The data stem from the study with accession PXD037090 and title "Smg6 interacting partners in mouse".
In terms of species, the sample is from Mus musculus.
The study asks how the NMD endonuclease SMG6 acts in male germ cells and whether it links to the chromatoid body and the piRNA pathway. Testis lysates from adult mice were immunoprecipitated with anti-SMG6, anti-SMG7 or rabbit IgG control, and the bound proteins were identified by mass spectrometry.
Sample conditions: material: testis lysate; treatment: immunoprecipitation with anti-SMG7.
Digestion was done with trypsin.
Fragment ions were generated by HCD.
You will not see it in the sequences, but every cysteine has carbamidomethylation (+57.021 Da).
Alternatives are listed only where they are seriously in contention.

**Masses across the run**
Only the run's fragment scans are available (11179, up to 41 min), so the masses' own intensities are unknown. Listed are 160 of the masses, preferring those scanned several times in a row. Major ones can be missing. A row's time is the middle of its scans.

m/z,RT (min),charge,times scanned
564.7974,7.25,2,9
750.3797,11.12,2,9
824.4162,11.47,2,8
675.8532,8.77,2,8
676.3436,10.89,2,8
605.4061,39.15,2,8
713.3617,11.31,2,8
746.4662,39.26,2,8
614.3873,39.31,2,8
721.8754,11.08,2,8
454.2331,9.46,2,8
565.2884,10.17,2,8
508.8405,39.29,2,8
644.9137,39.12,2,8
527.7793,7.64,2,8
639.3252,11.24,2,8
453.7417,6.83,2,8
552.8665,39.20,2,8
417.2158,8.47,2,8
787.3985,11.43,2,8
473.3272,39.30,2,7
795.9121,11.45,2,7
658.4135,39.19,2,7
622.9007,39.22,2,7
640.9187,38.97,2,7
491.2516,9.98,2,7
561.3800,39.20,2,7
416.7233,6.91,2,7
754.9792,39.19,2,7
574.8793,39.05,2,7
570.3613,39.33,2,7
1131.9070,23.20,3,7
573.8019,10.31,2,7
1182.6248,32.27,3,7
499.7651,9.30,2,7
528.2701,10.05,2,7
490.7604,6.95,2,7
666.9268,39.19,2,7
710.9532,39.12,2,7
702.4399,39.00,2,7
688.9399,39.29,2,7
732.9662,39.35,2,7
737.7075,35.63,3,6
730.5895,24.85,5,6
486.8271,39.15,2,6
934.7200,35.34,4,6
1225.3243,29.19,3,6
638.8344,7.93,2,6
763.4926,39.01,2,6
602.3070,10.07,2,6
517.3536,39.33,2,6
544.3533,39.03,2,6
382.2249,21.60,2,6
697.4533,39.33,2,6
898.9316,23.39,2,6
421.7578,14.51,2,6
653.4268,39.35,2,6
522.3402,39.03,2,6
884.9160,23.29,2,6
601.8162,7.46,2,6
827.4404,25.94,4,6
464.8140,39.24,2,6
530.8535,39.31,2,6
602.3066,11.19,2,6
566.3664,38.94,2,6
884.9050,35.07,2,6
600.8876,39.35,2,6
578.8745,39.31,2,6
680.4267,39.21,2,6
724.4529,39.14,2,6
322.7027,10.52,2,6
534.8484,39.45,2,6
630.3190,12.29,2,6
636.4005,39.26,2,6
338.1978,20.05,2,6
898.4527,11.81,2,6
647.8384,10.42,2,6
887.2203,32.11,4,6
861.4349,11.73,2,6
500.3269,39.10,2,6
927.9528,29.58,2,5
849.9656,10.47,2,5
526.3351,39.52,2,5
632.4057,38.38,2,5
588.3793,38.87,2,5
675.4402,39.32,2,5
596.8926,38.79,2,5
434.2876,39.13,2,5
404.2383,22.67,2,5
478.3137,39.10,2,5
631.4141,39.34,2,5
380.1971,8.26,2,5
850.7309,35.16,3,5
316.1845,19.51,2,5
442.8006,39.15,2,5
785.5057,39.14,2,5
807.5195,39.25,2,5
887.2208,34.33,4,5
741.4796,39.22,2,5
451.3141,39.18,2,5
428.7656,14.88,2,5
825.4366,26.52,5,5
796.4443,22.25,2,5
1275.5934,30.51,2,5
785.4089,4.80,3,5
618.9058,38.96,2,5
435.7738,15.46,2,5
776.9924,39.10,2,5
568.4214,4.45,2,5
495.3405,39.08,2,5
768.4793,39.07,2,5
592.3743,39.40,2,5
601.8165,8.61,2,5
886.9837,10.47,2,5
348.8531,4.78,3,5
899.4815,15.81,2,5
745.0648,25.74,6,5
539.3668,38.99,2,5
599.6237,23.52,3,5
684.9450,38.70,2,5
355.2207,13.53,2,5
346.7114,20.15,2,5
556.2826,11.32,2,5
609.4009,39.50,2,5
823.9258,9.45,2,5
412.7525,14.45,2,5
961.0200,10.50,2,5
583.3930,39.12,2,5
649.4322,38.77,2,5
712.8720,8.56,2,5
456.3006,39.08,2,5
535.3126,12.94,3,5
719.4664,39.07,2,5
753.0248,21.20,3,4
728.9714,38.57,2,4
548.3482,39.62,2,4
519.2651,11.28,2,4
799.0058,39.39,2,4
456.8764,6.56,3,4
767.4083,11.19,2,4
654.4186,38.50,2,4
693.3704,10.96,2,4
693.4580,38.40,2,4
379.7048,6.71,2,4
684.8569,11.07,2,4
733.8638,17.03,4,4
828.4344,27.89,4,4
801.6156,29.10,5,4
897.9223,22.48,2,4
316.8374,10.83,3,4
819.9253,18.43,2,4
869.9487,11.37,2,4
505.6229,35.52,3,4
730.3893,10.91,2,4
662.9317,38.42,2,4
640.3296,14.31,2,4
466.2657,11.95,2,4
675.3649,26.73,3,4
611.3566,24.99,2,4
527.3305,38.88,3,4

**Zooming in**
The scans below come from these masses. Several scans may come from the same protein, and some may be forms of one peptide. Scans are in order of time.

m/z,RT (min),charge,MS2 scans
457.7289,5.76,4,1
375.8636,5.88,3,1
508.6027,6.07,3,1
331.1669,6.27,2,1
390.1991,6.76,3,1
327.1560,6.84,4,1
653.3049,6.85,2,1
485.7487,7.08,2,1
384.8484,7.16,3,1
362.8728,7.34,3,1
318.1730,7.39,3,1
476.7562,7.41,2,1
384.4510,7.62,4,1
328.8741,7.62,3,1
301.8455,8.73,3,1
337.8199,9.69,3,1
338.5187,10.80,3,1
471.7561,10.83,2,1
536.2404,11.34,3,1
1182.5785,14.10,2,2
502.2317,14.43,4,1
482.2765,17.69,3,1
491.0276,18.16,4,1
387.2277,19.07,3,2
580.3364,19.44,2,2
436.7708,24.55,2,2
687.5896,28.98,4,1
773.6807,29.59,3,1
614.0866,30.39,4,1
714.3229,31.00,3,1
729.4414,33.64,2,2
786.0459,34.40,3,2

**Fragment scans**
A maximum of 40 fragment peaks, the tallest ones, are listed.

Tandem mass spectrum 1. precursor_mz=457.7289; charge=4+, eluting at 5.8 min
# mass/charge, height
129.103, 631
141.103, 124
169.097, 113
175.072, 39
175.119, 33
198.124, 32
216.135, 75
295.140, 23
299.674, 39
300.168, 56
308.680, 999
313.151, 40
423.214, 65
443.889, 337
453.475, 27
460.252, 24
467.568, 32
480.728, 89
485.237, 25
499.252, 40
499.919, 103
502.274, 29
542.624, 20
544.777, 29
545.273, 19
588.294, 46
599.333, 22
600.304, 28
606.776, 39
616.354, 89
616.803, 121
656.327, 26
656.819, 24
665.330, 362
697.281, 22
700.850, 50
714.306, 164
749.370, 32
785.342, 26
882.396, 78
Plausible peptides:
#1 DSKPAPGSKDNDPSRTR | 99%
Source protein: Succinyl-CoA:3-ketoacid coenzyme A transferase 2A, mitochondrial (Oxct2a, Q9JJN4) (or a close relative)
Assigned peaks:
m/z 141.10: int PA-CO
m/z 169.10: int PA
m/z 175.07: a2
m/z 175.12: y1
m/z 198.12: int SK-H2O
m/z 216.14: int SK
m/z 299.67: y5-H2O^2
m/z 300.17: y5-NH3^2
m/z 308.68: y5^2
m/z 313.15: b3-H2O
m/z 423.21: y7^2
m/z 443.89: y12^3
m/z 453.48: precursor-NH3^4
m/z 467.57: y13^3
m/z 480.73: y8^2
m/z 485.24: int PGSKD
m/z 499.25: b5
m/z 499.92: y14^3
m/z 502.27: y4-NH3
m/z 544.78: y9^2
m/z 588.29: y10^2
m/z 599.33: y5-NH3
m/z 606.78: b12^2
m/z 616.35: y5
m/z 616.80: y11^2
m/z 656.33: y12-H2O^2
m/z 656.82: y12-NH3^2
m/z 665.33: y12^2
m/z 700.85: y13^2
m/z 749.37: y14^2

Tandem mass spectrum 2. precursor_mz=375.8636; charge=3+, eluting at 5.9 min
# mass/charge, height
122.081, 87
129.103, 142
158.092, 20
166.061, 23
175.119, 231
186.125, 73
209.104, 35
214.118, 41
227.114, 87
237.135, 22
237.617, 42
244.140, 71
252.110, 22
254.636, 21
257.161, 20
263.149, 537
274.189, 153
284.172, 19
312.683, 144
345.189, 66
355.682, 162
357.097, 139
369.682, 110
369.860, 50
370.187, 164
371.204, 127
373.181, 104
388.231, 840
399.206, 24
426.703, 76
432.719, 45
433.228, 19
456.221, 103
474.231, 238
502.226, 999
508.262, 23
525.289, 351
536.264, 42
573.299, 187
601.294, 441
Plausible peptides:
#1 SREEVHNVR | 99%
Source protein: Pyruvate dehydrogenase E1 component subunit alpha, testis-specific form, mitochondrial (Pdha2, P35487)
Assigned peaks:
m/z 158.09: y1-NH3
m/z 175.12: y1
m/z 186.13: int NV-CO
m/z 214.12: int NV
m/z 227.11: b2-NH3
m/z 237.14: int VH
m/z 244.14: b2
m/z 252.11: int HN
m/z 254.64: y4-NH3^2
m/z 257.16: y2-NH3
m/z 263.15: y4^2
m/z 274.19: y2
m/z 312.68: y5^2
m/z 345.19: a3
m/z 369.68: b6^2
m/z 369.86: precursor-H2O^3
m/z 370.19: precursor-NH3^3
m/z 371.20: y3-NH3
m/z 373.18: b3
m/z 388.23: y3
m/z 426.70: b7^2
m/z 432.72: y7-H2O^2
m/z 474.23: a4
m/z 502.23: b4
m/z 508.26: y4-NH3
m/z 525.29: y4
m/z 573.30: a5
m/z 601.29: b5

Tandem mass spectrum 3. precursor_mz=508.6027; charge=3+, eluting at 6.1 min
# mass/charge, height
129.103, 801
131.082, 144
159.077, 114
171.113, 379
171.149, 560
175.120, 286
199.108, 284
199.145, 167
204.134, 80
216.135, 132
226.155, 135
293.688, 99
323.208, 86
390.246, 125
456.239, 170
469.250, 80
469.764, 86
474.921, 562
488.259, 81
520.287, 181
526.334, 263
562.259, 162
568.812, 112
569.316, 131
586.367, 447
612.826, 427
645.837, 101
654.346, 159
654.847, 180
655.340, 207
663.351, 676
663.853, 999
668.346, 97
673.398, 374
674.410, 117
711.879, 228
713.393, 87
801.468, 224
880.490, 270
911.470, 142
Plausible peptides:
#1 TPTGQTHQSPVSKR | 99%
Source protein: Dynein light chain Tctex-type protein 2 (Dynlt2, P11985)
Assigned peaks:
m/z 131.08: int TG-CO
m/z 159.08: int TG
m/z 171.11: a2
m/z 175.12: y1
m/z 199.11: b2
m/z 216.14: int SK
m/z 293.69: y5^2
m/z 390.25: y3
m/z 469.76: y8^2
m/z 474.92: y13^3
m/z 520.29: y9^2
m/z 586.37: y5
m/z 612.83: y11^2
m/z 654.35: y12-H2O^2
m/z 654.85: y12-H2O^2 iso1
m/z 663.35: y12^2
m/z 663.85: y12^2 iso1
m/z 673.40: y6
m/z 711.88: y13^2

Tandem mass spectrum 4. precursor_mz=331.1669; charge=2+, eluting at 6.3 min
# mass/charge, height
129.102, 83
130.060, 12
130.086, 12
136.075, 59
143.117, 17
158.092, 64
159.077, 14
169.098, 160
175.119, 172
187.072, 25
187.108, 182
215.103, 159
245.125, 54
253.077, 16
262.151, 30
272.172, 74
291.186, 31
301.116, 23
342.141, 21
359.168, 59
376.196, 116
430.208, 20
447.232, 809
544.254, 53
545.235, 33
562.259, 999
Plausible peptides:
#1 [Acetyl]-ATAGGSR | 98%
Source protein: Adenosine deaminase domain-containing protein 1 (Adad1, Q5SUE7) (or a close relative)
Assigned peaks:
m/z 158.09: y1-NH3
m/z 175.12: y1
m/z 187.11: a2
m/z 215.10: b2
m/z 245.13: y2-NH3
m/z 262.15: y2
m/z 359.17: y4-NH3
m/z 376.20: y4
m/z 430.21: y5-NH3
m/z 447.23: y5

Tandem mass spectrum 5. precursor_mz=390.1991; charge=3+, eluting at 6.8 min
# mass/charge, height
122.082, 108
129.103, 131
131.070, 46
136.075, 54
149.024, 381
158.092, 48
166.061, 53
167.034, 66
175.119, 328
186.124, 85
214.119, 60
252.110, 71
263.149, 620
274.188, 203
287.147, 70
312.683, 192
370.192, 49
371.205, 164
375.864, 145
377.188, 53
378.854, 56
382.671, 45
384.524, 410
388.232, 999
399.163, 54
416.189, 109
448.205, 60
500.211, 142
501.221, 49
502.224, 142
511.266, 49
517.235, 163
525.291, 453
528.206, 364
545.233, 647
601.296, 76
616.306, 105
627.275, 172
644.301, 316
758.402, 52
Compared with scan 2, this peptide measures about 43.01 Da heavier. Shared peaks include scan 2's y1, y2, y3, y4, y4^2 and y5^2. Moved by the same mass, divided by the ion's charge: that scan's b2 to 287.15, b3 to 416.19, b4 to 545.23, b5 to 644.30, b7^2 to 448.21.
Plausible peptides:
#1 [Carbamyl]-SREEVHNVR | 85%
Source protein: Pyruvate dehydrogenase E1 component subunit alpha, testis-specific form, mitochondrial (Pdha2, P35487)
Assigned peaks:
m/z 158.09: y1-NH3
m/z 175.12: y1
m/z 186.12: int NV-CO
m/z 214.12: int NV
m/z 252.11: int HN
m/z 263.15: y4^2
m/z 274.19: y2
m/z 287.15: b2
m/z 312.68: y5^2
m/z 371.21: y3-NH3
m/z 382.67: b6-NH3^2
m/z 384.52: precursor-NH3^3
m/z 388.23: y3
m/z 399.16: b3-NH3
m/z 416.19: b3
m/z 448.21: b7^2
m/z 511.27: y8-NH3^2
m/z 517.24: a4
m/z 525.29: y4
m/z 528.21: b4-NH3
m/z 545.23: b4
m/z 616.31: a5
m/z 627.28: b5-NH3
m/z 644.30: b5

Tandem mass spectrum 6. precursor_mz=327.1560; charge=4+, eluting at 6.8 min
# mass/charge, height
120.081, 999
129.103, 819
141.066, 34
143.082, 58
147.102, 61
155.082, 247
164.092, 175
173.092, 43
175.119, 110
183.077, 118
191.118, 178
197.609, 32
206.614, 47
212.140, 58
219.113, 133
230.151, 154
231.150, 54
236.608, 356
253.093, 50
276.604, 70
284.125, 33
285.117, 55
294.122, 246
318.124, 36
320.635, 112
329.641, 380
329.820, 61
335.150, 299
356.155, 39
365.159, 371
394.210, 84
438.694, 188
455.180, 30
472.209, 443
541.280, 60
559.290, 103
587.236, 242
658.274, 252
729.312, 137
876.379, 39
Plausible peptides:
#1 EATKFAADHCR | 99%
Source protein: Pyruvate dehydrogenase E1 component subunit alpha, testis-specific form, mitochondrial (Pdha2, P35487)
Assigned peaks:
m/z 120.08: Imm-F
m/z 143.08: int AA
m/z 173.09: a2
m/z 175.12: y1
m/z 183.08: b2-H2O
m/z 191.12: int FA-CO
m/z 206.61: b4-H2O^2
m/z 212.14: int TK-H2O
m/z 219.11: int FA
m/z 230.15: int TK
m/z 236.61: y3^2
m/z 253.09: int DH
m/z 284.13: b3-H2O
m/z 285.12: y4-H2O^2
m/z 294.12: y4^2
m/z 318.12: y2-NH3
m/z 320.64: y5-H2O^2
m/z 329.64: y5^2
m/z 335.15: y2
m/z 356.16: y6-H2O^2
m/z 365.16: y6^2
m/z 438.69: y7^2
m/z 455.18: y3-NH3
m/z 472.21: y3
m/z 559.29: b5-H2O
m/z 587.24: y4
m/z 658.27: y5
m/z 729.31: y6
m/z 876.38: y7

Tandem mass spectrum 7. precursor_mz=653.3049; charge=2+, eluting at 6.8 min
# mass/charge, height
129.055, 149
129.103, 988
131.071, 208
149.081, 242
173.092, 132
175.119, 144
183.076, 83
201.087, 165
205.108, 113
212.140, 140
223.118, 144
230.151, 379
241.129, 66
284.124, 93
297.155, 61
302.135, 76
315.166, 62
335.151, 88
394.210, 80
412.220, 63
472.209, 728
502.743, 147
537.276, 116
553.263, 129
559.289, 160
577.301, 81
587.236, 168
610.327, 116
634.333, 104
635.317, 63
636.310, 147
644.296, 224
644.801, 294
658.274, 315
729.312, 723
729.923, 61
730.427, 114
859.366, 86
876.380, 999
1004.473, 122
The same neutral mass as scan 6, in a different charge state and at about the same time. Shared peaks include scan 6's y1, y2, y3, y4, y5, y6 and y7.
Plausible peptides:
#1 EATKFAADHCR | 99%
Source protein: Pyruvate dehydrogenase E1 component subunit alpha, testis-specific form, mitochondrial (Pdha2, P35487)
Assigned peaks:
m/z 173.09: a2
m/z 175.12: y1
m/z 183.08: b2-H2O
m/z 201.09: b2
m/z 212.14: int TK-H2O
m/z 230.15: int TK
m/z 284.12: b3-H2O
m/z 302.14: b3
m/z 335.15: y2
m/z 412.22: b4-H2O
m/z 472.21: y3
m/z 502.74: y8^2
m/z 553.26: y9^2
m/z 559.29: b5-H2O
m/z 577.30: b5
m/z 587.24: y4
m/z 644.30: precursor-H2O^2
m/z 644.80: precursor-H2O^2 iso1
m/z 658.27: y5
m/z 729.31: y6
m/z 876.38: y7
m/z 1004.47: y8

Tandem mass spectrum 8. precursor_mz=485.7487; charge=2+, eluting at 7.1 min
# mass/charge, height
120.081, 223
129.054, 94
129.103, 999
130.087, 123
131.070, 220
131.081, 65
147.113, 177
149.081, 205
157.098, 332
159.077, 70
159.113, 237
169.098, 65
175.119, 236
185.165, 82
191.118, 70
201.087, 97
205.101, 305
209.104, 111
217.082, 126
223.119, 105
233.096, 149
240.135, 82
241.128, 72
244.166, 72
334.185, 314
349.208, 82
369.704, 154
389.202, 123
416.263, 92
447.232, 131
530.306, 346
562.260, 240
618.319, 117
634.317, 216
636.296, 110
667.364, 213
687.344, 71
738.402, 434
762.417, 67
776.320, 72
Plausible peptides:
#1 TMAHNLQR | 99%
Source protein: Coiled-coil domain containing 170 (Ccdc170, D3YXL0)
Assigned peaks:
m/z 175.12: y1
m/z 205.10: a2
m/z 233.10: b2
m/z 334.19: y5^2
m/z 369.70: y6^2
m/z 416.26: y3
m/z 530.31: y4
m/z 667.36: y5
m/z 738.40: y6

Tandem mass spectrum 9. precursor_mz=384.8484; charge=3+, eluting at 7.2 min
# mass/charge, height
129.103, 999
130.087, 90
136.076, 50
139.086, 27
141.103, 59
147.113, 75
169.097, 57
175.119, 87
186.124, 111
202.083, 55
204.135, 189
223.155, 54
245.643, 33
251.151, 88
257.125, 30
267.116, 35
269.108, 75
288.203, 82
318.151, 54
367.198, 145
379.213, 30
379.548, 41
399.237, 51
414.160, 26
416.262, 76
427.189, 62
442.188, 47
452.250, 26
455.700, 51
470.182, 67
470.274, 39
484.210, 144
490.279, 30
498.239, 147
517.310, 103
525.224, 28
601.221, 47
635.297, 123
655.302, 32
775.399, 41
Plausible peptides:
#1 GKGGSMHMYGK | 99%
Source protein: Pyruvate dehydrogenase E1 component subunit alpha, testis-specific form, mitochondrial (Pdha2, P35487)
Assigned peaks:
m/z 129.10: y1-H2O
m/z 130.09: y1-NH3
m/z 136.08: Imm-Y
m/z 147.11: y1
m/z 169.10: b2-NH3
m/z 186.12: b2
m/z 202.08: int GGS
m/z 204.14: y2
m/z 318.15: y5^2
m/z 367.20: y3
m/z 427.19: y7^2
m/z 455.70: y8^2
m/z 484.21: y9^2
m/z 498.24: y4
m/z 635.30: y5
m/z 655.30: b7

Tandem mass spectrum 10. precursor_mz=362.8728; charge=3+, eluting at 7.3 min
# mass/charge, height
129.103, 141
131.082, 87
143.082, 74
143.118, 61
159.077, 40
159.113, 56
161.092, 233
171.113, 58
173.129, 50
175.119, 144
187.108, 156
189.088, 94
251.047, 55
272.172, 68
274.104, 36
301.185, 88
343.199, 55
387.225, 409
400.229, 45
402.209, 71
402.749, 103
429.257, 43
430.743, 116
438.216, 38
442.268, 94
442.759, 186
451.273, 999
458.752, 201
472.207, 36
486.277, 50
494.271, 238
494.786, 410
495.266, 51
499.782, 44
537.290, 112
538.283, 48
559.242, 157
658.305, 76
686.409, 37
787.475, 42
Plausible peptides:
#1 VALGREQSAR | 90%
Source protein: Myosin phosphatase Rho-interacting protein (Mprip, P97434)
Assigned peaks:
m/z 143.12: a2
m/z 171.11: b2
m/z 175.12: y1
m/z 402.21: y7^2
m/z 458.75: y8^2
m/z 494.27: y9^2

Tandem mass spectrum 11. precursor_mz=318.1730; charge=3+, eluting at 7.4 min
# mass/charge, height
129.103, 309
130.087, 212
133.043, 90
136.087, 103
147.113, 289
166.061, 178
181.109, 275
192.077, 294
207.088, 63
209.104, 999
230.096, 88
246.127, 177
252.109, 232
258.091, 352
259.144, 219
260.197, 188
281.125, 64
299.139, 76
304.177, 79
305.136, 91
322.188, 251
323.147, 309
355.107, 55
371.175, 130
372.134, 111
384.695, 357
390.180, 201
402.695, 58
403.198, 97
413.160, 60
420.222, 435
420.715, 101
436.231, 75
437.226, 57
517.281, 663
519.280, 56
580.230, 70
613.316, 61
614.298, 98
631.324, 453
Plausible peptides:
#1 LAHNPCIK | 99%
Source protein: GLIPR1-like protein 1 (Glipr1l1, Q9DAG6)
Assigned peaks:
m/z 129.10: y1-H2O
m/z 130.09: y1-NH3
m/z 133.04: Imm-C(cam)
m/z 147.11: y1
m/z 181.11: int AH-CO
m/z 209.10: int AH
m/z 230.10: int PC-CO
m/z 252.11: int HN
m/z 258.09: int PC
m/z 259.14: y4^2
m/z 260.20: y2
m/z 304.18: b3-H2O
m/z 322.19: b3
m/z 323.15: int AHN
m/z 371.18: int PCI
m/z 372.13: int NPC
m/z 384.70: y6^2
m/z 403.20: y3-NH3
m/z 436.23: b4
m/z 517.28: y4
m/z 614.30: y5-NH3
m/z 631.32: y5

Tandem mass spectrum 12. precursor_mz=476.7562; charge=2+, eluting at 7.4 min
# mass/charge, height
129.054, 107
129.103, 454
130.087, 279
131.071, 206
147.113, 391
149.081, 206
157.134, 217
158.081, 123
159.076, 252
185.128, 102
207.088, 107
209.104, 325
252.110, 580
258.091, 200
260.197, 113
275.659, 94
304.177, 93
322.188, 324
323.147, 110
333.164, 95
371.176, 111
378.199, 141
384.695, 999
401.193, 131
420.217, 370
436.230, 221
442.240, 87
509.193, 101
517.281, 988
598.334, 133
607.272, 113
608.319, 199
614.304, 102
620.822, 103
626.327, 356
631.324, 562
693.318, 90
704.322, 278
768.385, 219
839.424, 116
Same neutral mass as scan 11, at another charge and at about the same time. Recurring here: scan 11's b3, b4, y1, y2, y4, y5 and y6^2.
Plausible peptides:
#1 LAHNPCIK | 99%
Source protein: GLIPR1-like protein 1 (Glipr1l1, Q9DAG6)
Assigned peaks:
m/z 129.10: y1-H2O
m/z 130.09: y1-NH3
m/z 147.11: y1
m/z 157.13: a2
m/z 185.13: b2
m/z 209.10: int AH
m/z 252.11: int HN
m/z 258.09: int PC
m/z 260.20: y2
m/z 304.18: b3-H2O
m/z 322.19: b3
m/z 323.15: int AHN
m/z 371.18: int PCI
m/z 384.70: y6^2
m/z 420.22: y7^2
m/z 436.23: b4
m/z 509.19: int HNPC
m/z 517.28: y4
m/z 614.30: y5-NH3
m/z 631.32: y5
m/z 693.32: b6
m/z 768.39: y6
m/z 839.42: y7
Likely interfering peptide: DAVRPSPPNDSSGK, charge 3, m/z 476.24; its peaks: y4 378.20, b4 442.24, y6 607.27, b6 626.33, y7 704.32

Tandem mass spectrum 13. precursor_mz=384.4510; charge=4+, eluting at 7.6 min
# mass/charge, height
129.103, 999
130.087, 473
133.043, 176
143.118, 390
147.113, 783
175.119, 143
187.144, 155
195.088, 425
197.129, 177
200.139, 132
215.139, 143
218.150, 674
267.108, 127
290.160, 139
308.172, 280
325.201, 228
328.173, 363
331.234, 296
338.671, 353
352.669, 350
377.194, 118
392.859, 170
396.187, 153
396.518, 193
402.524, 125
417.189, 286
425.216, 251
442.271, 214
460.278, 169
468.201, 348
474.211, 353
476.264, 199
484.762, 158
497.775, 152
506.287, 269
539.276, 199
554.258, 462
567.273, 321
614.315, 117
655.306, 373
Plausible peptides:
#1 HGICVHENKELAK | 99%
Source protein: Palmitoyltransferase ZDHHC13 (Zdhhc13, Q9CWU2)
Assigned peaks:
m/z 129.10: y1-H2O
m/z 130.09: y1-NH3
m/z 133.04: Imm-C(cam)
m/z 147.11: y1
m/z 195.09: b2
m/z 200.14: y2-H2O
m/z 218.15: y2
m/z 267.11: int HE
m/z 290.16: b3-H2O
m/z 308.17: b3
m/z 331.23: y3
m/z 352.67: b6^2
m/z 417.19: b7^2
m/z 442.27: y4-H2O
m/z 460.28: y4
m/z 468.20: b4
m/z 474.21: b8^2
m/z 484.76: y8^2
m/z 539.28: a5
m/z 567.27: b5
m/z 614.32: y10^2

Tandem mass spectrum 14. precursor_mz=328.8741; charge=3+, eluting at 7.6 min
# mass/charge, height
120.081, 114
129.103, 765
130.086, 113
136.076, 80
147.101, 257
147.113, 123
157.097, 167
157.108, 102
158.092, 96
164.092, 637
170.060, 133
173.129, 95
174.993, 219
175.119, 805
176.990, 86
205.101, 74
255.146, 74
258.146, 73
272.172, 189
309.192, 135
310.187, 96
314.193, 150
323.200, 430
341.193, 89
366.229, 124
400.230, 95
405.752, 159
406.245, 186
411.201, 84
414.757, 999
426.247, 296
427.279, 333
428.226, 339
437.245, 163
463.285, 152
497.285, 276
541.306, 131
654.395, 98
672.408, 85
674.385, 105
Plausible peptides:
#1 RPSSLLRR | 99%
Source protein: Dedicator of cytokinesis protein 6 (Dock6, Q8VDR9)
Assigned peaks:
m/z 157.11: y1-H2O
m/z 158.09: y1-NH3
m/z 175.12: y1
m/z 314.19: y2-NH3
m/z 323.20: precursor-NH3^3
m/z 341.19: b3
m/z 366.23: y6^2
m/z 400.23: a4
m/z 405.75: b7^2
m/z 406.25: y7-NH3^2
m/z 411.20: b4-NH3
m/z 414.76: y7^2
m/z 427.28: y3-NH3
m/z 428.23: b4
m/z 541.31: b5
m/z 654.40: b6

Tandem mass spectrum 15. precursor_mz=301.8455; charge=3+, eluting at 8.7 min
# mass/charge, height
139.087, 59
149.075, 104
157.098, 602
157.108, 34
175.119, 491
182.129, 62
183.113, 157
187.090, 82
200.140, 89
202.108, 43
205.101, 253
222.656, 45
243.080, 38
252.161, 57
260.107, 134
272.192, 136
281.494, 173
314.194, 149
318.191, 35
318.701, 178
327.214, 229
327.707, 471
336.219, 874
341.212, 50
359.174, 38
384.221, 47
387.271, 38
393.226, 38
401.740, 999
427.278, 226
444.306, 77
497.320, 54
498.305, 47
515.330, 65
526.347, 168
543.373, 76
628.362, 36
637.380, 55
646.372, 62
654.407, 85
Plausible peptides:
#1 TMQVIRR | 99%
Source protein: Pyruvate dehydrogenase E1 component subunit alpha, testis-specific form, mitochondrial (Pdha2, P35487)
Assigned peaks:
m/z 157.11: y1-H2O
m/z 175.12: y1
m/z 205.10: a2
m/z 222.66: y3^2
m/z 260.11: int MQ
m/z 272.19: y4^2
m/z 314.19: y2-NH3
m/z 327.71: y5-NH3^2
m/z 336.22: y5^2
m/z 359.17: int MQV
m/z 393.23: y6-NH3^2
m/z 401.74: y6^2
m/z 427.28: y3-NH3
m/z 444.31: y3
m/z 497.32: int QVIR
m/z 526.35: y4-NH3
m/z 543.37: y4
m/z 654.41: y5-NH3

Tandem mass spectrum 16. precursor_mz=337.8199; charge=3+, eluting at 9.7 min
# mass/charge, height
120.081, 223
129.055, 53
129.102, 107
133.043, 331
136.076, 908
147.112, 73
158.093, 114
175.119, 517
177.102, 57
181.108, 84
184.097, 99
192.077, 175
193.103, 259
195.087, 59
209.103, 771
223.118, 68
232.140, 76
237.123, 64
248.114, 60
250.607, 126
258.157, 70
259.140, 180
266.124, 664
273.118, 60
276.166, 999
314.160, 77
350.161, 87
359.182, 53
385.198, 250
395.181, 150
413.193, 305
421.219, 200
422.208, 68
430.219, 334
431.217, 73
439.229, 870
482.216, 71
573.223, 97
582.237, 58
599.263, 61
Plausible peptides:
#1 AHGFCYTR | 99%
Source protein: Pyruvate dehydrogenase E1 component subunit alpha, testis-specific form, mitochondrial (Pdha2, P35487)
Assigned peaks:
m/z 120.08: Imm-F
m/z 133.04: Imm-C(cam)
m/z 136.08: Imm-Y
m/z 158.09: y1-NH3
m/z 175.12: y1
m/z 181.11: a2
m/z 195.09: int HG
m/z 209.10: b2
m/z 248.11: b3-H2O
m/z 258.16: y2-H2O
m/z 259.14: y2-NH3
m/z 266.12: b3
m/z 276.17: y2
m/z 385.20: a4
m/z 395.18: b4-H2O
m/z 413.19: b4
m/z 421.22: y3-H2O
m/z 439.23: y3
m/z 573.22: b5
m/z 582.24: y4-NH3
m/z 599.26: y4

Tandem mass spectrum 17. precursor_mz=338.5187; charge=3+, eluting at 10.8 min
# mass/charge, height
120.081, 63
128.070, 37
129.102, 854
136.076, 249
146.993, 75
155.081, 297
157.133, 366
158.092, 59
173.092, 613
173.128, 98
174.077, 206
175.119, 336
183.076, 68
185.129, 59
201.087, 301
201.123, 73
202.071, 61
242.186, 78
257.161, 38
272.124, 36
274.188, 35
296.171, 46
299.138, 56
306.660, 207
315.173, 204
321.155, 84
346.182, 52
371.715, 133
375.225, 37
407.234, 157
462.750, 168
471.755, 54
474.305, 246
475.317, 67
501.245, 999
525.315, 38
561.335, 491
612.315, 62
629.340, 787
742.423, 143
Plausible peptides:
#1 AEALKYYR | 99%
Source protein: Pyruvate dehydrogenase E1 component subunit alpha, testis-specific form, mitochondrial (Pdha2, P35487)
Assigned peaks:
m/z 136.08: Imm-Y
m/z 157.13: int AL-CO
m/z 158.09: y1-NH3
m/z 173.09: a2
m/z 175.12: y1
m/z 183.08: b2-H2O
m/z 185.13: int AL
m/z 201.09: b2
m/z 242.19: int LK
m/z 272.12: b3
m/z 306.66: y4-NH3^2
m/z 315.17: y4^2
m/z 321.16: y2-NH3
m/z 371.72: y5^2
m/z 407.23: y6^2
m/z 462.75: y7-H2O^2
m/z 471.76: y7^2
m/z 501.25: y3
m/z 612.32: y4-NH3
m/z 629.34: y4
m/z 742.42: y5

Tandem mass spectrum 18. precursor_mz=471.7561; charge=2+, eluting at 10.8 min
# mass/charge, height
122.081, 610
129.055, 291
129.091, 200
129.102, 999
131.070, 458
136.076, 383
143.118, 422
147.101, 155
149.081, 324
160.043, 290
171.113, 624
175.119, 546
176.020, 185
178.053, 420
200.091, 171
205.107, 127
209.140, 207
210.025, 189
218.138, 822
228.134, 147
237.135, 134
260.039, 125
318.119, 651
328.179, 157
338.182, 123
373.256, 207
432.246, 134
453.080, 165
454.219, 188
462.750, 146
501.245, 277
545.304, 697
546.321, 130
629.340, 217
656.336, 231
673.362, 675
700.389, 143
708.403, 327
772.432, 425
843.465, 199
Relative to scan 17, this peptide measures about 71.04 Da lighter. The peaks in common include that scan's y1, y3 and y4.
Plausible peptides:
#1 EALKYYR | 65%
Source protein: Pyruvate dehydrogenase E1 component subunit alpha, testis-specific form, mitochondrial (Pdha2, P35487), if the peptide is right
Assigned peaks:
m/z 136.08: Imm-Y
m/z 175.12: y1
m/z 338.18: y2
m/z 462.75: precursor-H2O^2
m/z 501.25: y3
m/z 629.34: y4

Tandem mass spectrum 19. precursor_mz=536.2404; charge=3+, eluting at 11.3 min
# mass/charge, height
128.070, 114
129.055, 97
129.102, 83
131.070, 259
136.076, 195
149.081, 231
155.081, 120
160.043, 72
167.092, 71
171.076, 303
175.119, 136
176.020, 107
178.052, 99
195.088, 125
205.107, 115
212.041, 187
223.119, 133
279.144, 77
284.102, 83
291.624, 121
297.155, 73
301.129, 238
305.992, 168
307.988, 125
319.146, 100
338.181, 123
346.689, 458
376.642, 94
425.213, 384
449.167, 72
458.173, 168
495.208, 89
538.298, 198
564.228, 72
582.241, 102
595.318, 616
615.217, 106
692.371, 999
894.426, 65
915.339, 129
Plausible peptides:
#1 YHGHSMSDPGISYR | 99%
Source protein: Pyruvate dehydrogenase E1 component subunit alpha, testis-specific form, mitochondrial (Pdha2, P35487)
Assigned peaks:
m/z 136.08: Imm-Y
m/z 155.08: int PG
m/z 167.09: int HG-CO
m/z 175.12: y1
m/z 195.09: int HG
m/z 291.62: b5^2
m/z 301.13: b2
m/z 338.18: y2
m/z 346.69: y6^2
m/z 425.21: y3
m/z 449.17: b8-H2O^2
m/z 458.17: b8^2
m/z 495.21: b4
m/z 538.30: y4
m/z 564.23: b5-H2O
m/z 582.24: b5
m/z 595.32: y5
m/z 692.37: y6
m/z 894.43: y8
m/z 915.34: b8

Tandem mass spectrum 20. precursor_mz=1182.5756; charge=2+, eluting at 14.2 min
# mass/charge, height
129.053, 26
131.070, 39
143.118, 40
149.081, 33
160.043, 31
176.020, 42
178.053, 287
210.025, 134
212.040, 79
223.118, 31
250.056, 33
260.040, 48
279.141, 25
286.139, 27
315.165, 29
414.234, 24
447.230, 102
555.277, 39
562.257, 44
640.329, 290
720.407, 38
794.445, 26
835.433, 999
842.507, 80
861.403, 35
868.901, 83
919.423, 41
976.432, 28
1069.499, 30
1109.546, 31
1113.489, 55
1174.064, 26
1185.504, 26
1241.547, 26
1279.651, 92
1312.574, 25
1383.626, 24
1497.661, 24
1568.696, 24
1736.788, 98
Plausible peptides: not identified

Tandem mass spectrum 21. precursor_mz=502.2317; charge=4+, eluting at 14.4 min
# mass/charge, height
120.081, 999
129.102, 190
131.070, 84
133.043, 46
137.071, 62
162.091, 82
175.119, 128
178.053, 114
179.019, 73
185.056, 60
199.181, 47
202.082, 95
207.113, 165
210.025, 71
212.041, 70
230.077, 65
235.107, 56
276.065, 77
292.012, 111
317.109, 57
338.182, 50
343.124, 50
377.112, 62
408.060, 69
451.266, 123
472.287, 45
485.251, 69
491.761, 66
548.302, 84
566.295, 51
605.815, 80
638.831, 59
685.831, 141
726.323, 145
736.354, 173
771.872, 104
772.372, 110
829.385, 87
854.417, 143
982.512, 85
Plausible peptides:
#1 FSNDATCDIKKCDLYR | 99%
Source protein: Pyruvate dehydrogenase E1 component subunit alpha, testis-specific form, mitochondrial (Pdha2, P35487)
Assigned peaks:
m/z 120.08: Imm-F
m/z 133.04: Imm-C(cam)
m/z 175.12: y1
m/z 202.08: int SN
m/z 207.11: a2
m/z 230.08: int ND
m/z 235.11: b2
m/z 276.07: int CD
m/z 317.11: int SND
m/z 338.18: y2
m/z 377.11: int TCD
m/z 451.27: y3
m/z 491.76: y7^2
m/z 548.30: y8^2
m/z 566.30: y4
m/z 605.82: y9^2
m/z 685.83: y10^2
m/z 726.32: y5
m/z 736.35: y11^2
m/z 771.87: y12^2
m/z 772.37: y12^2 iso1
m/z 829.39: y13^2
m/z 854.42: y6
m/z 982.51: y7

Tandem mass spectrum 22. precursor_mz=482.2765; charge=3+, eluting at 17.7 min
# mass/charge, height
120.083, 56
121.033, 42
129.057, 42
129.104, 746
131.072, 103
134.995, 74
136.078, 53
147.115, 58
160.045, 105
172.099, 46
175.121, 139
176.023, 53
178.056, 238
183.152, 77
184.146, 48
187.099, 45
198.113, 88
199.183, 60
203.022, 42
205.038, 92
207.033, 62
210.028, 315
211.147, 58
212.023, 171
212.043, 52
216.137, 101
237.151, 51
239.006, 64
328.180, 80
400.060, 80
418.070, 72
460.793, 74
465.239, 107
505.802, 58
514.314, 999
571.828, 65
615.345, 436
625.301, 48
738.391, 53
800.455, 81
Plausible peptides:
#1 SKSDPIMLLRER | 90%
Source protein: Pyruvate dehydrogenase E1 component subunit alpha, testis-specific form, mitochondrial (Pdha2, P35487)
Assigned peaks:
m/z 175.12: y1
m/z 216.14: b2
m/z 505.80: y8-NH3^2
m/z 514.31: y8^2
m/z 571.83: y9^2
m/z 615.35: y10^2
m/z 800.46: y6-NH3

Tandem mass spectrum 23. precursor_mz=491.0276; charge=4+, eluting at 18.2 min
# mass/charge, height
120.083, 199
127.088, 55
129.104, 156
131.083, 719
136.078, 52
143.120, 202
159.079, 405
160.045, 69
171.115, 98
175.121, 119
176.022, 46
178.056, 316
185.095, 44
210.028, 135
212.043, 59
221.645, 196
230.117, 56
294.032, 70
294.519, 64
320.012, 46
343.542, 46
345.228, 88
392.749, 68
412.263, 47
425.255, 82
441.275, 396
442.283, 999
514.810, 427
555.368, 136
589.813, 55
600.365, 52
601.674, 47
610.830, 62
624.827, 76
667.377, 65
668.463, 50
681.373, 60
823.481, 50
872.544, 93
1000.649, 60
Plausible peptides:
#1 SAASTDYHKKGFIIPGLR | 90%
Source protein: Pyruvate dehydrogenase E1 component subunit alpha, testis-specific form, mitochondrial (Pdha2, P35487)
Assigned peaks:
m/z 120.08: Imm-F
m/z 131.08: a2
m/z 136.08: Imm-Y
m/z 143.12: int GL-CO
m/z 159.08: b2
m/z 171.12: int GL
m/z 175.12: y1
m/z 221.65: y4^2
m/z 230.12: b3
m/z 345.23: y3
m/z 425.26: y4-NH3
m/z 442.28: y4
m/z 555.37: y5
m/z 601.67: y16^3
m/z 872.54: y8
m/z 1000.65: y9

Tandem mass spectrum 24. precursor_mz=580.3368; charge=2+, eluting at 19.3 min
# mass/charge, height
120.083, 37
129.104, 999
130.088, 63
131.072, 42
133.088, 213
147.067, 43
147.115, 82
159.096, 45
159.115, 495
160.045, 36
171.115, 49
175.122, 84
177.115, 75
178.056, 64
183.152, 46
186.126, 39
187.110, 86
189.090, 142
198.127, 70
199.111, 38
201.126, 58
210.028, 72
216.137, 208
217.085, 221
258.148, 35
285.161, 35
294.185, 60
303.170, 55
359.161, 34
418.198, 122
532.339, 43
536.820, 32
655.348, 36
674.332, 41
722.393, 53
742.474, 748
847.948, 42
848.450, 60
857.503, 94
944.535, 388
Plausible peptides:
#1 SKSDPIMLLR | 90%
Source protein: Pyruvate dehydrogenase E1 component subunit alpha, testis-specific form, mitochondrial (Pdha2, P35487)
Assigned peaks:
m/z 175.12: y1
m/z 198.13: b2-H2O
m/z 199.11: b2-NH3
m/z 216.14: b2
m/z 285.16: b3-H2O
m/z 303.17: b3
m/z 418.20: b4
m/z 532.34: y4
m/z 536.82: y9^2
m/z 742.47: y6
m/z 857.50: y7
m/z 944.54: y8

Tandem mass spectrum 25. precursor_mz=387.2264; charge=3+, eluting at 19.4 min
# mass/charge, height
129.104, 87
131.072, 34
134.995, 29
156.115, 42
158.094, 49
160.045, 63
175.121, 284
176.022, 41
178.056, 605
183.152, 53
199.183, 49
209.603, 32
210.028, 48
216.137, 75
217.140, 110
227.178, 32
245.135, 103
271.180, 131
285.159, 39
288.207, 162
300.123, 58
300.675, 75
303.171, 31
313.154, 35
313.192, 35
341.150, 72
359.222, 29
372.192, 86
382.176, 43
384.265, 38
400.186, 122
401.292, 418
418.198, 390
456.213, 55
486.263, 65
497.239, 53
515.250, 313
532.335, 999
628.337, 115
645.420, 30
The same neutral mass as scan 24, at another charge and at about the same time. Shared peaks include that scan's b2, b3, b4, y1 and y4.
Plausible peptides:
#1 SKSDPIMLLR | 90%
Source protein: Pyruvate dehydrogenase E1 component subunit alpha, testis-specific form, mitochondrial (Pdha2, P35487)
Assigned peaks:
m/z 158.09: y1-NH3
m/z 175.12: y1
m/z 199.18: int LL-CO
m/z 209.60: b4^2
m/z 216.14: b2
m/z 217.14: int IM-CO
m/z 227.18: int LL
m/z 245.14: int IM
m/z 271.18: y2-NH3
m/z 285.16: b3-H2O
m/z 288.21: y2
m/z 300.12: int SDP
m/z 303.17: b3
m/z 384.27: y3-NH3
m/z 400.19: b4-H2O
m/z 401.29: y3
m/z 418.20: b4
m/z 497.24: b5-H2O
m/z 515.25: b5
m/z 532.34: y4
m/z 628.34: b6
m/z 645.42: y5

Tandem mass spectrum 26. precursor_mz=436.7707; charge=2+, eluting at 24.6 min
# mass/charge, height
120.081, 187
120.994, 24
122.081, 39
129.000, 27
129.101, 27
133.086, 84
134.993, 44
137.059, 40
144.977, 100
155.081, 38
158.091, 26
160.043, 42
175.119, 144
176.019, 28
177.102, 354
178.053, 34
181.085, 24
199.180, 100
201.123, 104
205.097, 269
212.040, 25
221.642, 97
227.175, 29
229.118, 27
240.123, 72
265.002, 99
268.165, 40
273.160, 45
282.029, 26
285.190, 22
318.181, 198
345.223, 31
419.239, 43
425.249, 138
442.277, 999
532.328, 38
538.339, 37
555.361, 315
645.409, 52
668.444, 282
Against scan 23, this peptide measures about 1088.55 Da lighter. The peaks in common include scan 23's y1, y3, y4, y4^2 and y5.
Plausible peptides:
#1 GFIIPGLR | 99%
Source protein: Pyruvate dehydrogenase E1 component subunit alpha, testis-specific form, mitochondrial (Pdha2, P35487)
Assigned peaks:
m/z 120.08: Imm-F
m/z 155.08: int PG
m/z 158.09: y1-NH3
m/z 175.12: y1
m/z 177.10: a2
m/z 199.18: int II-CO
m/z 205.10: b2
m/z 221.64: y4^2
m/z 227.18: int II
m/z 268.17: int IPG
m/z 318.18: b3
m/z 345.22: y3
m/z 425.25: y4-NH3
m/z 442.28: y4
m/z 538.34: y5-NH3
m/z 555.36: y5
m/z 668.44: y6

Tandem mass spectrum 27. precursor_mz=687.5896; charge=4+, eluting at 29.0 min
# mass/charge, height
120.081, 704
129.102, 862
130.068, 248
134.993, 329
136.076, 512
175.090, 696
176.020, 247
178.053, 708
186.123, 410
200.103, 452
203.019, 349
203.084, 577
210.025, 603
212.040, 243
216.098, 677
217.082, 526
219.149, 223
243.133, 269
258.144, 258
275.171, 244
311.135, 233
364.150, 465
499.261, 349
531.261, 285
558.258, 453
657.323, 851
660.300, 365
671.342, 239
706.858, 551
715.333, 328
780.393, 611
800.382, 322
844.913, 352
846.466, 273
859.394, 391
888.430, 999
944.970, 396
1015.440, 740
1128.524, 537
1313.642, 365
Plausible peptides:
#1 MASQLEAQISEFVGKLGNESESHQK | 99%
Source protein: Coiled-coil domain containing 170 (Ccdc170, D3YXL0)
Assigned peaks:
m/z 120.08: Imm-F
m/z 129.10: y1-H2O
m/z 175.09: a2
m/z 186.12: int GK
m/z 200.10: int AQ
m/z 203.08: b2
m/z 216.10: int SQ
m/z 217.08: int SE
m/z 243.13: int LE
m/z 258.14: y2-NH3
m/z 275.17: y2
m/z 364.15: int SEF
m/z 499.26: y4
m/z 531.26: b5
m/z 657.32: y12^2
m/z 660.30: b6
m/z 706.86: y13^2
m/z 715.33: y6
m/z 780.39: y14^2
m/z 844.91: y15^2
m/z 859.39: b8
m/z 888.43: y16^2
m/z 944.97: y17^2
m/z 1015.44: y9
m/z 1128.52: y10
m/z 1313.64: y12

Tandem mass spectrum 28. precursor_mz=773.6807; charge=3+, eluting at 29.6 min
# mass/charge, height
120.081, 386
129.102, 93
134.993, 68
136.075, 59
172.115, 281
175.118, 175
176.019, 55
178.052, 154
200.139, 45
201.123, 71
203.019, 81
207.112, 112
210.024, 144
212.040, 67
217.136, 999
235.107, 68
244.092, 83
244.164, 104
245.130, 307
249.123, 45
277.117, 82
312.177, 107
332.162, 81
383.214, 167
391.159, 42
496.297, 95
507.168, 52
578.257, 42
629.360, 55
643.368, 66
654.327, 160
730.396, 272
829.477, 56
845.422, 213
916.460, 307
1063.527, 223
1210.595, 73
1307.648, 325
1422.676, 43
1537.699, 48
Plausible peptides:
#1 MLSSSFEDDPFFADSFLAHR | 99%
Source protein: Myeloid leukemia factor 1 (Mlf1, Q9QWV4)
Assigned peaks:
m/z 120.08: Imm-F
m/z 175.12: y1
m/z 201.12: int LS
m/z 207.11: int SF-CO
m/z 217.14: a2
m/z 235.11: int SF
m/z 245.13: b2
m/z 249.12: int FE-CO
m/z 277.12: int FE
m/z 312.18: y2
m/z 332.16: b3
m/z 383.21: y3
m/z 496.30: y4
m/z 507.17: int FEDD
m/z 578.26: int PFFAD
m/z 643.37: y5
m/z 654.33: y11^2
m/z 730.40: y6
m/z 845.42: y7
m/z 916.46: y8
m/z 1063.53: y9
m/z 1210.60: y10
m/z 1307.65: y11
m/z 1422.68: y12
m/z 1537.70: y13

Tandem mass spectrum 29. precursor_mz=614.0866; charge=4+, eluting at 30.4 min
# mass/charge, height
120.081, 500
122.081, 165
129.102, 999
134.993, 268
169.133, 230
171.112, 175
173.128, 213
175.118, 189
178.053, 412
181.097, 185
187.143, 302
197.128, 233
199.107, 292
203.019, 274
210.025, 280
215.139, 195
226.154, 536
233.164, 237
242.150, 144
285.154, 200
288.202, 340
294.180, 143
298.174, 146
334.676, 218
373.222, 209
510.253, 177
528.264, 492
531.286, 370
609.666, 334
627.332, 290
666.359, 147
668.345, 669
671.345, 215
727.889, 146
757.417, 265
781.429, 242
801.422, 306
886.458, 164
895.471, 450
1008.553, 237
Plausible peptides:
#1 VPTITDPKFIDAFLNIHNELR | 99%
Source protein: GLIPR1-like protein 1 (Glipr1l1, Q9DAG6)
Assigned peaks:
m/z 120.08: Imm-F
m/z 169.13: a2
m/z 171.11: int PT-CO
m/z 175.12: y1
m/z 181.10: int PT-H2O
m/z 187.14: int TI-CO
m/z 197.13: b2
m/z 199.11: int PT
m/z 215.14: int TI
m/z 226.15: int PK
m/z 288.20: y2
m/z 298.17: b3
m/z 334.68: y5^2
m/z 373.22: int PKF
m/z 528.26: int PTITD
m/z 531.29: y4
m/z 609.67: y15^3
m/z 627.33: b6
m/z 668.35: y5
m/z 671.35: y11^2
m/z 727.89: y12^2
m/z 781.43: y6
m/z 801.42: y13^2
m/z 895.47: y7
m/z 1008.55: y8

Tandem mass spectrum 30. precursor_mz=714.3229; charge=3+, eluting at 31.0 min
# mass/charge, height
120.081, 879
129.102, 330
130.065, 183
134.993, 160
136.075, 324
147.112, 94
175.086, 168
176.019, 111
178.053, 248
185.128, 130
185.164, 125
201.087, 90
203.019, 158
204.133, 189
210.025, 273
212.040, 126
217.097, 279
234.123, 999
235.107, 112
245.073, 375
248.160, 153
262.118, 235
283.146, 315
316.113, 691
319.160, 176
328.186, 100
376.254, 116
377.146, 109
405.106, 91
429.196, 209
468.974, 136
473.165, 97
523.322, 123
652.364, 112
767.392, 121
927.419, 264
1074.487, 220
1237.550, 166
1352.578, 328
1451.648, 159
Plausible peptides:
#1 NFDEALVDYFCDEFKTK | 99%
Source protein: Heat shock 70 kDa protein 4L (Hspa4l, P48722)
Assigned peaks:
m/z 120.08: Imm-F
m/z 129.10: y1-H2O
m/z 136.08: Imm-Y
m/z 147.11: y1
m/z 185.13: int AL
m/z 201.09: int EA
m/z 234.12: a2
m/z 248.16: y2
m/z 262.12: b2
m/z 316.11: int DEA
m/z 328.19: int LVD
m/z 376.25: y3
m/z 377.15: b3
m/z 405.11: int CDE
m/z 429.20: int DEAL
m/z 523.32: y4
m/z 652.36: y5
m/z 767.39: y6
m/z 927.42: y7
m/z 1074.49: y8
m/z 1237.55: y9
m/z 1352.58: y10
m/z 1451.65: y11

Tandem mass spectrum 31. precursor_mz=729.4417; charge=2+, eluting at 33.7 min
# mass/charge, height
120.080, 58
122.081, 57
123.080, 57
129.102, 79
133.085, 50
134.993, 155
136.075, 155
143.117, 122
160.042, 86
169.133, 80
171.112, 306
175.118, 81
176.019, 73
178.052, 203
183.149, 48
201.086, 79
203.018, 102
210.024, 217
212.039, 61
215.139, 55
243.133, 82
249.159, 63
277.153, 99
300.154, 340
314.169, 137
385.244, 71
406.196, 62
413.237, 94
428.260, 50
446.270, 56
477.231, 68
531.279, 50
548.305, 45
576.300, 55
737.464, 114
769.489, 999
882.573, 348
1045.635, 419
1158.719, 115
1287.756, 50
Plausible peptides:
#1 VAELYLPLLSLAR | 99%
Source protein: Dedicator of cytokinesis protein 6 (Dock6, Q8VDR9)
Assigned peaks:
m/z 136.08: Imm-Y
m/z 143.12: a2
m/z 171.11: b2
m/z 175.12: y1
m/z 201.09: int AE
m/z 215.14: int EL-CO
m/z 243.13: int EL
m/z 249.16: int LY-CO
m/z 277.15: int LY
m/z 300.15: b3
m/z 314.17: int AEL
m/z 385.24: y7^2
m/z 406.20: int ELY
m/z 413.24: b4
m/z 428.26: y4-H2O
m/z 446.27: y4
m/z 477.23: int AELY
m/z 548.31: a5
m/z 576.30: b5
m/z 769.49: y7
m/z 882.57: y8
m/z 1045.64: y9
m/z 1158.72: y10
m/z 1287.76: y11

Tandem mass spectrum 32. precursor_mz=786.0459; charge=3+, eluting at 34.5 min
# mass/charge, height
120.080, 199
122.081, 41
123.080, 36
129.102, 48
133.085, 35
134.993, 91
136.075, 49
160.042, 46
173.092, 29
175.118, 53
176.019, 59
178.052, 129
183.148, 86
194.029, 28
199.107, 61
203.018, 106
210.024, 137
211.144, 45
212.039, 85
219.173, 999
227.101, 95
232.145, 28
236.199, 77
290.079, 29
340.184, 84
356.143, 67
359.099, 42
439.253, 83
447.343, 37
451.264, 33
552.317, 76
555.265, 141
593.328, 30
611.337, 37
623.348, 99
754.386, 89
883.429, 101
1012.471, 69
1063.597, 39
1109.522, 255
Plausible peptides:
#1 ATPIEVLCESFPEEMATYLR | 99%
Source protein: Casein kinase I isoform gamma-2 (Csnk1g2, Q8BVP5)
Assigned peaks:
m/z 120.08: Imm-F
m/z 136.08: Imm-Y
m/z 173.09: b2
m/z 175.12: y1
m/z 340.18: int PIE
m/z 356.14: int PEE
m/z 439.25: int PIEV
m/z 451.26: y3
m/z 552.32: y4
m/z 555.27: y9^2
m/z 593.33: b6-H2O
m/z 611.34: b6
m/z 623.35: y5
m/z 754.39: y6
m/z 883.43: y7
m/z 1012.47: y8
m/z 1109.52: y9

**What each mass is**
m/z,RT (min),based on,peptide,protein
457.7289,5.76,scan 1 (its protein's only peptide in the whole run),DSKPAPGSKDNDPSRTR,Oxct2a (or a close relative) (rests on one peptide)
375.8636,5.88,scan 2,SREEVHNVR,Pdha2
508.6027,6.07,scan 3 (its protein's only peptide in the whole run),TPTGQTHQSPVSKR,Dynlt2 (rests on one peptide)
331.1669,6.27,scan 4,[Acetyl]-ATAGGSR,Adad1 (or a close relative)
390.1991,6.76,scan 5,[Carbamyl]-SREEVHNVR,Pdha2
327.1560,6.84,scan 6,EATKFAADHCR,Pdha2
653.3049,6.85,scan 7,EATKFAADHCR,Pdha2
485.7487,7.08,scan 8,TMAHNLQR,Ccdc170
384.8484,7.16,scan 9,GKGGSMHMYGK,Pdha2
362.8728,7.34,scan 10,VALGREQSAR,Mprip
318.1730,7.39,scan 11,LAHNPCIK,Glipr1l1
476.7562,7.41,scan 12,LAHNPCIK,Glipr1l1
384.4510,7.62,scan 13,HGICVHENKELAK,Zdhhc13
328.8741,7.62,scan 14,RPSSLLRR,Dock6
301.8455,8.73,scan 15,TMQVIRR,Pdha2
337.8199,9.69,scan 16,AHGFCYTR,Pdha2
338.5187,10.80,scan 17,AEALKYYR,Pdha2
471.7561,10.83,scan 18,EALKYYR (uncertain),"Pdha2, if the peptide is right"
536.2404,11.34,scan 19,YHGHSMSDPGISYR,Pdha2
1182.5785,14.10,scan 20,unassigned,-
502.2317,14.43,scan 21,FSNDATCDIKKCDLYR,Pdha2
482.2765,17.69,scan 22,SKSDPIMLLRER,Pdha2
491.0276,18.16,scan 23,SAASTDYHKKGFIIPGLR,Pdha2
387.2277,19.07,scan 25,SKSDPIMLLR,Pdha2
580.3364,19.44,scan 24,SKSDPIMLLR,Pdha2
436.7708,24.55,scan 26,GFIIPGLR,Pdha2
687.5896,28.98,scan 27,MASQLEAQISEFVGKLGNESESHQK,Ccdc170
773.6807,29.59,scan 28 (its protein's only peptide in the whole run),MLSSSFEDDPFFADSFLAHR,Mlf1 (rests on one peptide)
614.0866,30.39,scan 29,VPTITDPKFIDAFLNIHNELR,Glipr1l1
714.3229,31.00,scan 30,NFDEALVDYFCDEFKTK,Hspa4l
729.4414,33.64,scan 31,VAELYLPLLSLAR,Dock6
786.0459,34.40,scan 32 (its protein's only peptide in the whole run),ATPIEVLCESFPEEMATYLR,Csnk1g2 (rests on one peptide)

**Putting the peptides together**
- Scans 2, 5, 6, 7, 9, 15, 16, 17, 19, 21, 22, 23, 24, 25 and 26: 12 peptides of Pyruvate dehydrogenase E1 component subunit alpha, testis-specific form, mitochondrial (Pdha2, P35487). These scans cover residues 31-46, 60-74, 121-128, 149-159, 237-254, 265-275 and 290-324 of its 391 residues. Scan 18 may belong here too.
- Scans 8 and 27: 2 peptides of Coiled-coil domain containing 170 (Ccdc170, D3YXL0). These scans cover residues 368-392 and 484-491 of its 722 residues.
- Scans 11, 12 and 29: 2 peptides of GLIPR1-like protein 1 (Glipr1l1, Q9DAG6). These scans cover residues 33-53 and 85-92 of its 236 residues.
- Scans 14 and 31: 2 peptides of Dedicator of cytokinesis protein 6 (Dock6, Q8VDR9). These scans cover residues 479-486 and 1194-1206 of its 2080 residues.